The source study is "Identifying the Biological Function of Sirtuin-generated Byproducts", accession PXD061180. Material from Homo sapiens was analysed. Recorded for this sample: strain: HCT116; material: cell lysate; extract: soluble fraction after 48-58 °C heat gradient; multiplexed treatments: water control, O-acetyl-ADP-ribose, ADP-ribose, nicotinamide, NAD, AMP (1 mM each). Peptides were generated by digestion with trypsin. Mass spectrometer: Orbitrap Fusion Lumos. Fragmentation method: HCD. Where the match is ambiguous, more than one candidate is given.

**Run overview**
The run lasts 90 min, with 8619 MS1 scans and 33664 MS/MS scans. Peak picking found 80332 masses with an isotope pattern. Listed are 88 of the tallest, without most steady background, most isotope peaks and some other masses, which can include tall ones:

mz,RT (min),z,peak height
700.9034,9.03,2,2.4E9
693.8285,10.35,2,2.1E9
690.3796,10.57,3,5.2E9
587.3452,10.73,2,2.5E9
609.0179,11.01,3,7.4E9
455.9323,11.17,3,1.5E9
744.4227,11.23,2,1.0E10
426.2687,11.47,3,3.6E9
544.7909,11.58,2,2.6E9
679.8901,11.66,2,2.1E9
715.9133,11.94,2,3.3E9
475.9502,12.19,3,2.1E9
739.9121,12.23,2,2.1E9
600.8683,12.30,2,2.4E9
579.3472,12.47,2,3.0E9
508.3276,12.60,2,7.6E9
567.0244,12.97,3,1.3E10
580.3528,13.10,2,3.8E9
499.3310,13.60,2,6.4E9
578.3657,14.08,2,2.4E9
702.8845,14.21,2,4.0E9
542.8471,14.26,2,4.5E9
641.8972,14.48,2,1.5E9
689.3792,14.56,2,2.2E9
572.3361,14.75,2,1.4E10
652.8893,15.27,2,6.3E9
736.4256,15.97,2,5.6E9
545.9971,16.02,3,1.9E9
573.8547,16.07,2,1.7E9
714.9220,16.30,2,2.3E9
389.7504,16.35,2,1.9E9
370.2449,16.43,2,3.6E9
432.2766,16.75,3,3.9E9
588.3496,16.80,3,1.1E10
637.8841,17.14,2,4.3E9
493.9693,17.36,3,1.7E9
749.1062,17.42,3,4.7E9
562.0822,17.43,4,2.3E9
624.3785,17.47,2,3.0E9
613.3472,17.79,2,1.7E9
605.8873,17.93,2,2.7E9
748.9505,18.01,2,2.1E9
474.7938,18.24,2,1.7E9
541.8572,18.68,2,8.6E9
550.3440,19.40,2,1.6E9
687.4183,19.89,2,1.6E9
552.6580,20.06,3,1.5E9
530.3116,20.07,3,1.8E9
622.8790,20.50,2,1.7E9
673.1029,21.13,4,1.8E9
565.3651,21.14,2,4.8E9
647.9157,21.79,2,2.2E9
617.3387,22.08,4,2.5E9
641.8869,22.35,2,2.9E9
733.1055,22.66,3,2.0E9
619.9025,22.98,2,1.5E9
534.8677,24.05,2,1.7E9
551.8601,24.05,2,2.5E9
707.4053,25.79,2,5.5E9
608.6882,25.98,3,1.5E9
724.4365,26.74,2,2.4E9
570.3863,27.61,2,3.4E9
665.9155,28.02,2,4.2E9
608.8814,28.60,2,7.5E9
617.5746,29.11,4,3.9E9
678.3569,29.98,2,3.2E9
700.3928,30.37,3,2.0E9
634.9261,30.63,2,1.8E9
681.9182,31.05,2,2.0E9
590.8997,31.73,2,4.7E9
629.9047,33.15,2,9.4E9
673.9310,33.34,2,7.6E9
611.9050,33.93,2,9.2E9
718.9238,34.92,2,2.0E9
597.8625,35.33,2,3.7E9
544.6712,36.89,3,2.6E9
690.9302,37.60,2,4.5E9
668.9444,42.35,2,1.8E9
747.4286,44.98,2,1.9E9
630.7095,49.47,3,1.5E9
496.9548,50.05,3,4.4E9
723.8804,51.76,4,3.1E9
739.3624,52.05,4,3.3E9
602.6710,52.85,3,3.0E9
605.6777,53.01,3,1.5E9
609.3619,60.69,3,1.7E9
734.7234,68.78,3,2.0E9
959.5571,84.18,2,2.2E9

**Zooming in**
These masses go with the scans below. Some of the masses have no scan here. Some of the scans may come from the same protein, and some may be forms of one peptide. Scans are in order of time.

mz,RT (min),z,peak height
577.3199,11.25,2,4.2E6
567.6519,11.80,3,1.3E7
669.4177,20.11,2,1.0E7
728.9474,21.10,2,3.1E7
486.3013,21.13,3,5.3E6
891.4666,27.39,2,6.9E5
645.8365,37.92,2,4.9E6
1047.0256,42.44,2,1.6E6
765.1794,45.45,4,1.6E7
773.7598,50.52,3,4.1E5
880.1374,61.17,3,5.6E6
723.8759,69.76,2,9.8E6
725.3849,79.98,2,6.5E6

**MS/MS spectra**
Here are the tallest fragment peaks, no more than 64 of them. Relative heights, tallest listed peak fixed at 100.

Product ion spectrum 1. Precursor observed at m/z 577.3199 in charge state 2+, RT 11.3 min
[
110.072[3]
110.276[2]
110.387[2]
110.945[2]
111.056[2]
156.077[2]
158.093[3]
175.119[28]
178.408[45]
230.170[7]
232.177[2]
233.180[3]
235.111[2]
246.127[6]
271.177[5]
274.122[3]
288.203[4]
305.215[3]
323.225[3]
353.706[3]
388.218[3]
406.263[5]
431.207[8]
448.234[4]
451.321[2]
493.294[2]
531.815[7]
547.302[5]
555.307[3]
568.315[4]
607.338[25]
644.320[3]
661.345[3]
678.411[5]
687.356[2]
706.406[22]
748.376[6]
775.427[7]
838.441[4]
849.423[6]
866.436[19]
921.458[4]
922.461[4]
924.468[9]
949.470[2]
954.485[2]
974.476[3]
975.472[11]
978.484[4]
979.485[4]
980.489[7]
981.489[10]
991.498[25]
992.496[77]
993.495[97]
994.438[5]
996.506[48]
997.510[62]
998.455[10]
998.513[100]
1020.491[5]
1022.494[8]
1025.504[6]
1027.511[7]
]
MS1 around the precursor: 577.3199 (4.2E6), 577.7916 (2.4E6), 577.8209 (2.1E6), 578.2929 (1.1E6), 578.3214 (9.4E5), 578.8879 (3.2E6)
Annotation:
- y(1) +R, 175.119
- y(2) +I, 288.203
- y(3) +C[Carbamidomethyl], 448.234
- y(4) +V, 547.302
- y(5) +N, 661.345
- y(6) +S, 748.376
- b(1) +[TMTpro]-T, 406.263
- b(2) +S, 493.294
- b(3) +N, 607.338
- b(4) +V, 706.406
- b(5) +C[Carbamidomethyl], 866.436
- y(1)-NH3, 158.093
- y(2)-NH3, 271.177
- y(3)-NH3, 431.207
- y(5)-NH3, 644.320
- a(4), 678.411
- a(5), 838.441
- precursor-H2O 2+, 568.315
- whole tag, 305.215
Proposed peptides:
1. [TMTpro]-TSNVC[Carbamidomethyl]IR - 0.99
Protein: SWI/SNF-related matrix-associated actin-dependent regulator of chromatin subfamily A member 1 (SMARCA1, P28370)

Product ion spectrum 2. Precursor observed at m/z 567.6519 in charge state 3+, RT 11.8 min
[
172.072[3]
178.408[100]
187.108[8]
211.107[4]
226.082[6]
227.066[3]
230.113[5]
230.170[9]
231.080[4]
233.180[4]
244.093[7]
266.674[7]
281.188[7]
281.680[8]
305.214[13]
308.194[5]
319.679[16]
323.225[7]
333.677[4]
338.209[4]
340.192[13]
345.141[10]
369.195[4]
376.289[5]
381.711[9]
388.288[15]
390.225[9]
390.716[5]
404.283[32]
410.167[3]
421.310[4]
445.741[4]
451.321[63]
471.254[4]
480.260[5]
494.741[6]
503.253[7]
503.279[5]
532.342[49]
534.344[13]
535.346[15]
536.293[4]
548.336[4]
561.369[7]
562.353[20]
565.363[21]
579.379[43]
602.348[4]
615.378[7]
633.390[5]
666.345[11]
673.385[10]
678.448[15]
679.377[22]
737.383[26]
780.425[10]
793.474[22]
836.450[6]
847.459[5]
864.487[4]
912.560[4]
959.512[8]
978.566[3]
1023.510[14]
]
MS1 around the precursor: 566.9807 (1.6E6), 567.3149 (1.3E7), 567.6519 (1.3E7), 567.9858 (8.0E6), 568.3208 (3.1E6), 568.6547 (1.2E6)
Annotation:
- y(1) +K[TMTpro], 451.321
- y(2) +Q, 579.379
- y(3) +V, 678.448
- y(4) +D, 793.474
- b(1) +[TMTpro]-V, 404.283
- b(2) +Q, 532.342
- b(3) +M[Oxidation], 679.377
- b(4) +T, 780.425
- b(6) +QD, 1023.510
- y(2)-H2O, 561.369
- y(2)-NH3, 562.353
- y(2)-NH3 2+, 281.680
- y(6)-NH3 2+, 503.279
- b(3)-CH4SO, 615.378
- b(6)-CH4SO, 959.512
- a(1), 376.289
- int(TQD), 345.141
- whole tag, 305.214
Proposed peptides:
1. [TMTpro]-VQM[Oxidation]TQDVQK[TMTpro] - 0.90
Protein: ATP-dependent 6-phosphofructokinase, platelet type (PFKP, Q01813)

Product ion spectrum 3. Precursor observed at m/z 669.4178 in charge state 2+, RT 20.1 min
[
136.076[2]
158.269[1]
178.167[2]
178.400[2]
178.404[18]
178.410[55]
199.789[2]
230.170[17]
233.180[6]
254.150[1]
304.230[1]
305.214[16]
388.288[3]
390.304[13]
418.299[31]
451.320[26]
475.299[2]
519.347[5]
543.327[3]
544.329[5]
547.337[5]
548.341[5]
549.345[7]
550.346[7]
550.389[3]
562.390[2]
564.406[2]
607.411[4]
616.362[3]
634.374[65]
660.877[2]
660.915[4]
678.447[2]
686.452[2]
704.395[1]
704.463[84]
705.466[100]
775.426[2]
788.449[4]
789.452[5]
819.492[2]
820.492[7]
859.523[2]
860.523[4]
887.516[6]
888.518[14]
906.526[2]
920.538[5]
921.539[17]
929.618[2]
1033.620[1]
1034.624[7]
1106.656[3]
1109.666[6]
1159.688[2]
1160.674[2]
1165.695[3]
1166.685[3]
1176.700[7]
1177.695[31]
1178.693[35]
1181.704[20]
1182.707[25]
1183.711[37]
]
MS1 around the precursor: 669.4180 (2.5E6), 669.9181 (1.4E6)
Annotation:
- y(1) +K[TMTpro], 451.320
- y(2) +V, 550.389
- y(3) +G, 607.411
- y(4) +P, 704.463
- y(5) +D, 819.492
- y(6) +T, 920.538
- b(1) +[TMTpro]-I, 418.299
- b(2) +T, 519.347
- b(3) +D, 634.374
- b(5) +PG, 788.449
- b(6) +V, 887.516
- y(4)-H2O, 686.452
- b(3)-H2O, 616.362
- a(1), 390.304
- a(6), 859.523
- int(PGV), 254.150
- whole tag, 305.214
Proposed peptides:
1. [TMTpro]-ITDPGVK[TMTpro] - 0.99
Protein: Heat shock 70 kDa protein 12A (HSPA12A, O43301)

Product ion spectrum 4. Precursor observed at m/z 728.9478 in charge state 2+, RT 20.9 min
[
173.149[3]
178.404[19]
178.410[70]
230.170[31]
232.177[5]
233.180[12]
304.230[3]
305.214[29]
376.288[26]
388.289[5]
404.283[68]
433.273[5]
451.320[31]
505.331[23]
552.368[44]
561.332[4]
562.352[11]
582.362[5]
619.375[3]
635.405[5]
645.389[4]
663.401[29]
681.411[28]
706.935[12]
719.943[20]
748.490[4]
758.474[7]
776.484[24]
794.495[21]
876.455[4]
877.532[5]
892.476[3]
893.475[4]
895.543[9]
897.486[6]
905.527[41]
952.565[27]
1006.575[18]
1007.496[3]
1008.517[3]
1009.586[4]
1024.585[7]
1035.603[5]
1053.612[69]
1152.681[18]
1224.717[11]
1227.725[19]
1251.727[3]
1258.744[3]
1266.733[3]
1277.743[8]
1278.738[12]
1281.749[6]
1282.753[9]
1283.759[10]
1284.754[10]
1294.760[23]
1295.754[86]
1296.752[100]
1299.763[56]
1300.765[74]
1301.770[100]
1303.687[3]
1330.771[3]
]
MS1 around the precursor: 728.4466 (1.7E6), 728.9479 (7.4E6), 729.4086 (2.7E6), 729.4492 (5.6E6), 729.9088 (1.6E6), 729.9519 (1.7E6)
Annotation:
- y(1) +K[TMTpro], 451.320
- y(2) +T, 552.368
- y(3) +E, 681.411
- y(4) +L, 794.495
- y(5) +T, 895.543
- y(6) +G, 952.565
- y(7) +T, 1053.612
- b(1) +[TMTpro]-V, 404.283
- b(2) +T, 505.331
- b(3) +G, 562.352
- b(4) +T, 663.401
- b(5) +L, 776.484
- b(6) +E, 905.527
- b(7) +T, 1006.575
- y(5)-H2O, 877.532
- y(7)-H2O, 1035.603
- b(4)-H2O, 645.389
- b(5)-H2O, 758.474
- a(1), 376.288
- a(4), 635.405
- a(5), 748.490
- precursor-H2O 2+, 719.943
- whole tag, 305.214
Proposed peptides:
1. [TMTpro]-VTGTLETK[TMTpro] - 0.99
Protein: Non-selective voltage-gated ion channel VDAC2 (VDAC2, P45880)

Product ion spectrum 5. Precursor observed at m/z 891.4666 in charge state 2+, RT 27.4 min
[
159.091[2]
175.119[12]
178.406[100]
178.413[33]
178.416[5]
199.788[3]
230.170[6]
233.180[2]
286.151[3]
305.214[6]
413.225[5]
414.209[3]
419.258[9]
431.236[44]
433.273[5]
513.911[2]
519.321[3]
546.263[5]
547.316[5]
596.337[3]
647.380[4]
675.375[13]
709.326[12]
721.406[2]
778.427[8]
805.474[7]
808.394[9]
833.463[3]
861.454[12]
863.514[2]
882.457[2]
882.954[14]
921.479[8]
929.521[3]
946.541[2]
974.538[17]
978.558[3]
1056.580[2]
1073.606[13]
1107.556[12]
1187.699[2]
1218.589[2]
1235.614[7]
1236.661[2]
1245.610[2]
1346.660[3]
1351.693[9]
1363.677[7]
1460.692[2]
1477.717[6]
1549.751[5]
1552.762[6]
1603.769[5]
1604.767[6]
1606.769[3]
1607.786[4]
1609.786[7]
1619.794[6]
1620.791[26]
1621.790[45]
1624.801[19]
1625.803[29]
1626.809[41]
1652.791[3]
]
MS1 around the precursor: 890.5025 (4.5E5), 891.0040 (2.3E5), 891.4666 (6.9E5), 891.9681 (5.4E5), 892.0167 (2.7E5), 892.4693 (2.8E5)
Annotation:
- y(1) +R, 175.119
- y(3) +QQ, 431.236
- y(4) +D, 546.263
- y(5) +Y, 709.326
- y(6) +V, 808.394
- y(7) +L, 921.479
- y(8) +W, 1107.556
- y(9) +Q, 1235.614
- y(10) +Q, 1363.677
- b(1) +[TMTpro]-N, 419.258
- b(2) +Q, 547.316
- b(3) +Q, 675.375
- b(4) +W, 861.454
- b(5) +L, 974.538
- b(6) +V, 1073.606
- b(7) +Y, 1236.661
- b(8) +D, 1351.693
- y(2)-NH3, 286.151
- y(3)-H2O, 413.225
- y(3)-NH3, 414.209
- y(9)-NH3, 1218.589
- y(10)-NH3, 1346.660
- b(6)-NH3, 1056.580
- a(2), 519.321
- a(3), 647.380
- a(4), 833.463
- a(5), 946.541
- precursor-H2O 2+, 882.457
- precursor-NH3 2+, 882.954
- W immonium, 159.091
- whole tag, 305.214
Proposed peptides:
1. [TMTpro]-NQQWLVYDQQR - 0.99
Protein: Centrosomal protein of 55 kDa (CEP55, Q53EZ4)

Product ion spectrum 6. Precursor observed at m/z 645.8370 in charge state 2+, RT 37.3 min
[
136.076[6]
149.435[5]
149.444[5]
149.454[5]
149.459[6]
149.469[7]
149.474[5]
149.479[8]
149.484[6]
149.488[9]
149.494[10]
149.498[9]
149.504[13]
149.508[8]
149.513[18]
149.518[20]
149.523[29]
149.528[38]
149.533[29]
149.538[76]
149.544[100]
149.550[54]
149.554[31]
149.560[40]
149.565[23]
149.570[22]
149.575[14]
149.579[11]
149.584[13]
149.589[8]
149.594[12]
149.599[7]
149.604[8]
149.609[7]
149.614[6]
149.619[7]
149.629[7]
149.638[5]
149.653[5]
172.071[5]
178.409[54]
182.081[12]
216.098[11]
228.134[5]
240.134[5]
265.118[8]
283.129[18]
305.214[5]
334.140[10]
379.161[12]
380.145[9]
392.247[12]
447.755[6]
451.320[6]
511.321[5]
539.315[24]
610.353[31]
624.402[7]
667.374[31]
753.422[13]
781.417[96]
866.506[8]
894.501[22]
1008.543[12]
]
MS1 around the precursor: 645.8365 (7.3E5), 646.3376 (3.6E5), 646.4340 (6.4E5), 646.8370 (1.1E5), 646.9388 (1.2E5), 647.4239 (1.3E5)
Annotation:
- y(1) +Y, 182.081
- y(2) +T, 283.129
- b(1) +[TMTpro]-S, 392.247
- b(2) +F, 539.315
- b(3) +A, 610.353
- b(4) +G, 667.374
- b(5) +N, 781.417
- b(6) +L, 894.501
- b(7) +N, 1008.543
- y(2)-H2O, 265.118
- y(3)-H2O, 379.161
- y(3)-NH3, 380.145
- a(2), 511.321
- a(5), 753.422
- a(6), 866.506
- Y immonium, 136.076
- whole tag, 305.214
Proposed peptides:
1. [TMTpro]-SFAGNLNTY - 0.99
Protein: ATP-dependent 6-phosphofructokinase, platelet type (PFKP, Q01813)

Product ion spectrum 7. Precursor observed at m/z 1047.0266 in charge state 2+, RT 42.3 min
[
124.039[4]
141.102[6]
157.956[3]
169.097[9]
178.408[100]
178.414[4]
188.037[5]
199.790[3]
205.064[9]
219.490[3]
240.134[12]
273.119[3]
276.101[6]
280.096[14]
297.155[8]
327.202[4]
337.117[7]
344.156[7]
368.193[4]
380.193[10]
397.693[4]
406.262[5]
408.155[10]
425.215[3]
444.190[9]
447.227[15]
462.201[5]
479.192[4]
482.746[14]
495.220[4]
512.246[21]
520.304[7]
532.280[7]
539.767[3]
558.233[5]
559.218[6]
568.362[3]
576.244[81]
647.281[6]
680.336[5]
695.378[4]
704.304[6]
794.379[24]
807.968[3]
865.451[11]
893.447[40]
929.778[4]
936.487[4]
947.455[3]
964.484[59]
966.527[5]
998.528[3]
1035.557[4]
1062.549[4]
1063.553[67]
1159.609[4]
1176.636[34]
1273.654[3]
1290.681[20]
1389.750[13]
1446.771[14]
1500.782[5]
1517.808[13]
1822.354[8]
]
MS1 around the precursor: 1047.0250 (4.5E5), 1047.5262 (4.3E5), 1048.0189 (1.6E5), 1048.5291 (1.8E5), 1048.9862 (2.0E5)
Annotation:
- y(2) +M[Oxidation]N, 280.096
- y(3) +G, 337.117
- y(4) +A, 408.155
- y(5) +A, 479.192
- y(6) +P, 576.244
- y(7) +A, 647.281
- y(8) +G, 704.304
- b(1) +[TMTpro]-T, 406.262
- b(2) +N, 520.304
- b(3) +C[Carbamidomethyl], 680.336
- b(4) +N, 794.379
- b(5) +V, 893.447
- b(6) +A, 964.484
- b(7) +V, 1063.553
- b(8) +I, 1176.636
- b(9) +N, 1290.681
- b(10) +V, 1389.750
- b(11) +G, 1446.771
- b(12) +A, 1517.808
- y(3)-CH4SO, 273.119
- y(4)-CH4SO, 344.156
- y(6)-CH4SO, 512.246
- y(6)-NH3, 559.218
- b(6)-NH3, 947.455
- b(8)-NH3, 1159.609
- b(9)-NH3, 1273.654
- b(12)-NH3, 1500.782
- a(5), 865.451
- a(6), 936.487
- a(7), 1035.557
- int(AP-CO), 141.102
- int(AP), 169.097
- int(GM[Oxidation]), 205.064
- int(APA), 240.134
- int(AGM[Oxidation]), 276.101
- int(GAPA), 297.155
- int(VIN), 327.202
- int(PAAGM[Oxidation]), 444.190
Proposed peptides:
1. [TMTpro]-TNC[Carbamidomethyl]NVAVINVGAPAAGM[Oxidation]N - 0.99
Protein: ATP-dependent 6-phosphofructokinase, platelet type (PFKP, Q01813)

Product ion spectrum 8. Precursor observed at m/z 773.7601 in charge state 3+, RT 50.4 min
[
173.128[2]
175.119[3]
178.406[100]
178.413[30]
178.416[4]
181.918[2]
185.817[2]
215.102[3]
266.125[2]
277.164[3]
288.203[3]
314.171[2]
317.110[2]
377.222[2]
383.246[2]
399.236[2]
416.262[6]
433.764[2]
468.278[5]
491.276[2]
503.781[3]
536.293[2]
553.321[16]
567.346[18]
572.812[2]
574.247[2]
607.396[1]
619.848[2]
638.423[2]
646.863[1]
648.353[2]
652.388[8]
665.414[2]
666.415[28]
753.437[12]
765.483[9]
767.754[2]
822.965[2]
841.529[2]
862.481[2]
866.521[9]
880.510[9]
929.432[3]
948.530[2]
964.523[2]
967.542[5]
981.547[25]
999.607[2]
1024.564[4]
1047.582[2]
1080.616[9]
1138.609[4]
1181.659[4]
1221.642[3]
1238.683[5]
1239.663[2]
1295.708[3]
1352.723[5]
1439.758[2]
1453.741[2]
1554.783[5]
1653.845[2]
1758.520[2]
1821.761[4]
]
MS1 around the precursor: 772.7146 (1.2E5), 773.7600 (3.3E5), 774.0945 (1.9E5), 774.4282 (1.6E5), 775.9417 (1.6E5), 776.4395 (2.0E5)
Annotation:
- y(1) +R, 175.119
- y(2) +I, 288.203
- y(3) +Q, 416.262
- y(4) +H, 553.321
- y(4) 2+, 277.164
- y(5) +V, 652.388
- y(6) +T, 753.437
- y(6) 2+, 377.222
- y(7) +L, 866.521
- y(7) 2+, 433.764
- y(8) +D, 981.547
- y(8) 2+, 491.276
- y(9) +V, 1080.616
- y(10) +T, 1181.659
- y(11) +G, 1238.683
- y(11) 2+, 619.848
- y(12) +G, 1295.708
- y(12) 2+, 648.353
- y(13) +G, 1352.723
- y(14) +S, 1439.758
- y(15) +D, 1554.783
- y(16) +V, 1653.845
- b(1) +[TMTpro]-Y, 468.278
- b(2) +V, 567.346
- b(3) +V, 666.415
- b(4) +V, 765.483
- b(5) +D, 880.510
- b(6) +S, 967.542
- b(7) +G, 1024.564
- b(9) +GG, 1138.609
- b(10) +T, 1239.663
- b(12) +VD, 1453.741
- y(3)-NH3, 399.236
- y(4)-NH3, 536.293
- y(8)-NH3, 964.523
- b(10)-H2O, 1221.642
- a(3), 638.423
- precursor-H2O 3+, 767.754
- int(VD), 215.102
- int(HQ), 266.125
- int(VVD), 314.171
- int(DSGG), 317.110
Proposed peptides:
1. [TMTpro]-YVVVDSGGGTVDLTVHQIR - 0.99
Protein: Heat shock 70 kDa protein 12A (HSPA12A, O43301)

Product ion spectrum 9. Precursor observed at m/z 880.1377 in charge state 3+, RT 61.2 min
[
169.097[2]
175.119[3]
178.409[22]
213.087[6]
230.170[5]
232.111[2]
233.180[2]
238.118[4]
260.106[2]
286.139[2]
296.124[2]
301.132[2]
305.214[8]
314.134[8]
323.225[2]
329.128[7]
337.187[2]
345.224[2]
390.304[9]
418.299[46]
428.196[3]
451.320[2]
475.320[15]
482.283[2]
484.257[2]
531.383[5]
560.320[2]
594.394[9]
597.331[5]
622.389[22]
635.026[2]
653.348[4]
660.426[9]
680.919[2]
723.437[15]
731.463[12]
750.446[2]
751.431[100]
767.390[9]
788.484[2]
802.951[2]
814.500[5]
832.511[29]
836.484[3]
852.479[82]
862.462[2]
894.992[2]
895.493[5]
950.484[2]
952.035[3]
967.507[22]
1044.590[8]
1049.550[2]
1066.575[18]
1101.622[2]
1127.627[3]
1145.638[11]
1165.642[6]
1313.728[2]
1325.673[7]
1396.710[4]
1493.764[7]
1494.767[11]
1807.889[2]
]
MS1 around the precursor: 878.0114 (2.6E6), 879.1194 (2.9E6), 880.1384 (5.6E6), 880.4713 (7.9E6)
Annotation:
- y(1) +R, 175.119
- y(3) +AV, 345.224
- y(4) +H, 482.283
- y(6) +GN, 653.348
- y(7) +N, 767.390
- y(9) +SL, 967.507
- y(9) 2+, 484.257
- y(10) +V, 1066.575
- y(11) +V, 1165.642
- y(12) +C[Carbamidomethyl], 1325.673
- y(13) +A, 1396.710
- y(14) +P, 1493.764
- b(1) +[TMTpro]-L, 418.299
- b(2) +L, 531.383
- b(3) +E, 660.426
- b(4) +A, 731.463
- b(5) +T, 832.511
- b(7) +PD, 1044.590
- b(8) +T, 1145.638
- b(10) +PA, 1313.728
- y(9)-NH3, 950.484
- y(10)-NH3, 1049.550
- b(5)-H2O, 814.500
- b(8)-H2O, 1127.627
- a(1), 390.304
- int(TPD-H2O), 296.124
- int(TPD), 314.134
- int(PAC[Carbamidomethyl]), 329.128
- int(PAC[Carbamidomethyl]V), 428.196
- whole tag, 305.214
- y(14) iso1, 1494.767
Proposed peptides:
1. [TMTpro]-LLEATPDTPAC[Carbamidomethyl]VVSLNGNHAVR - 0.99
Protein: ATP-dependent 6-phosphofructokinase, platelet type (PFKP, Q01813)

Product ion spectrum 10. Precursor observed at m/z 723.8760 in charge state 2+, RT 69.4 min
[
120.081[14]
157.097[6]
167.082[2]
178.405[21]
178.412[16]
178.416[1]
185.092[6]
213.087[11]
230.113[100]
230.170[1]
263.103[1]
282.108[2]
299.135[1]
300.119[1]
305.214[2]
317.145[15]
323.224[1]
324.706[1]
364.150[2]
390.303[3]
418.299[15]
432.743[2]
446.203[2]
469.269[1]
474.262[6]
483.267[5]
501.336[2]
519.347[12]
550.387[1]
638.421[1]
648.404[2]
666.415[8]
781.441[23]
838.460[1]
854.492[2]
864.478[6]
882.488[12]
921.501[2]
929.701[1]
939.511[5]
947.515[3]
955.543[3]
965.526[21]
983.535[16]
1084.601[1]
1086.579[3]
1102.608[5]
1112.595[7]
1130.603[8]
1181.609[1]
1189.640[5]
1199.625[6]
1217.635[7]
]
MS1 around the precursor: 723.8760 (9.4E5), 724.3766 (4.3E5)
Annotation:
- y(2) +PN, 230.113
- y(3) +S, 317.145
- b(1) +[TMTpro]-L, 418.299
- b(2) +T, 519.347
- b(3) +F, 666.415
- b(4) +D, 781.441
- b(5) +T, 882.488
- b(6) +T, 983.535
- b(7) +F, 1130.603
- b(8) +S, 1217.635
- y(2)-NH3, 213.087
- y(3)-H2O, 299.135
- y(3)-NH3, 300.119
- y(4)-H2O, 446.203
- b(2)-H2O, 501.336
- b(3)-H2O, 648.404
- b(5)-H2O, 864.478
- b(6)-H2O, 965.526
- b(7)-H2O, 1112.595
- b(8)-H2O, 1199.625
- a(1), 390.303
- a(3), 638.421
- a(5), 854.492
- a(6), 955.543
- a(7), 1102.608
- a(8), 1189.640
- int(SP-CO), 157.097
- int(SP-H2O), 167.082
- int(SP), 185.092
- int(FD), 263.103
- int(TFD), 364.150
- F immonium, 120.081
- whole tag, 305.214
Proposed peptides:
1. [TMTpro]-LTFDTTFSPN - 0.99
Protein: Non-selective voltage-gated ion channel VDAC2 (VDAC2, P45880)

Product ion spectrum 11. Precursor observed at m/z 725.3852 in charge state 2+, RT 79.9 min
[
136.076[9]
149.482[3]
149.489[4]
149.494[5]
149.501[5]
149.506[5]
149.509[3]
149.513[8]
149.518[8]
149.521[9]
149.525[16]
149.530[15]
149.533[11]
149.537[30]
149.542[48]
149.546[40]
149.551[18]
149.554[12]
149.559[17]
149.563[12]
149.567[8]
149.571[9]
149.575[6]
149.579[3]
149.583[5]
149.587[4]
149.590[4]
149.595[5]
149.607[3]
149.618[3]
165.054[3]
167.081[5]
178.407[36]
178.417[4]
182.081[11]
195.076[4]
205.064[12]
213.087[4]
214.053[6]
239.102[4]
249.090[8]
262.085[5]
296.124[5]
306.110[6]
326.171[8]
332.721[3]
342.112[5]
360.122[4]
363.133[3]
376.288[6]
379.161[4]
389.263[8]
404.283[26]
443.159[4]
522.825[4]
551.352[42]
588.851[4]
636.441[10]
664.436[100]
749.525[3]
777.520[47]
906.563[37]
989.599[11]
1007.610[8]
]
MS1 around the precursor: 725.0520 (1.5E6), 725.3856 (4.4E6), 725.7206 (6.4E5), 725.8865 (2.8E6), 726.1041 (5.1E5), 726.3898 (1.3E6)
Annotation:
- y(1) +Y, 182.081
- y(2) +G, 239.102
- y(3) +G, 296.124
- y(4) +M[Oxidation], 443.159
- b(1) +[TMTpro]-V, 404.283
- b(2) +F, 551.352
- b(3) +I, 664.436
- b(4) +I, 777.520
- b(5) +E, 906.563
- b(6) +T, 1007.610
- y(4)-CH4SO, 379.161
- b(6)-H2O, 989.599
- a(1), 376.288
- a(3), 636.441
- a(4), 749.525
- int(M[Oxidation]G), 205.064
- int(TM[Oxidation]), 249.090
- int(M[Oxidation]GG), 262.085
- int(TM[Oxidation]G), 306.110
- int(TM[Oxidation]GG), 363.133
- Y immonium, 136.076
Proposed peptides:
1. [TMTpro]-VFIIETM[Oxidation]GGY - 0.99
Protein: ATP-dependent 6-phosphofructokinase, platelet type (PFKP, Q01813) (or a close relative)

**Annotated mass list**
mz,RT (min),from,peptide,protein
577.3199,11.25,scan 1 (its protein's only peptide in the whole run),[TMTpro]-TSNVC[Carbamidomethyl]IR,SMARCA1 (rests on one peptide)
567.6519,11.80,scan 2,[TMTpro]-VQM[Oxidation]TQDVQK[TMTpro],PFKP
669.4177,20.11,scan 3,[TMTpro]-ITDPGVK[TMTpro],HSPA12A
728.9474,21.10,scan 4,[TMTpro]-VTGTLETK[TMTpro],VDAC2
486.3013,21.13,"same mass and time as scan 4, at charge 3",[TMTpro]-VTGTLETK[TMTpro],VDAC2
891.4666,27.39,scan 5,[TMTpro]-NQQWLVYDQQR,CEP55
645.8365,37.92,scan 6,[TMTpro]-SFAGNLNTY,PFKP
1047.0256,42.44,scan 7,[TMTpro]-TNC[Carbamidomethyl]NVAVINVGAPAAGM[Oxidation]N,PFKP
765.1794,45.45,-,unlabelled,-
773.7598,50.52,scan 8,[TMTpro]-YVVVDSGGGTVDLTVHQIR,HSPA12A
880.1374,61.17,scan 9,[TMTpro]-LLEATPDTPAC[Carbamidomethyl]VVSLNGNHAVR,PFKP
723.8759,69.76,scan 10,[TMTpro]-LTFDTTFSPN,VDAC2
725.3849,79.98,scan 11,[TMTpro]-VFIIETM[Oxidation]GGY,PFKP (or a close relative)

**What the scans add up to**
- Scans 2, 6, 7, 9 and 11: 5 peptides of ATP-dependent 6-phosphofructokinase, platelet type (PFKP, Q01813). These scans cover residues 333-354, 361-369, 386-394, 409-426 and 577-586 of its 784 residues. 1 of the peptides could also come from a close relative.
- Scans 3 and 8: 2 peptides of Heat shock 70 kDa protein 12A (HSPA12A, O43301). These scans cover residues 311-329 and 613-619 of its 675 residues.
- Scans 4 and 10: 2 peptides of Non-selective voltage-gated ion channel VDAC2 (VDAC2, P45880). These scans cover residues 65-72 and 108-117 of its 294 residues.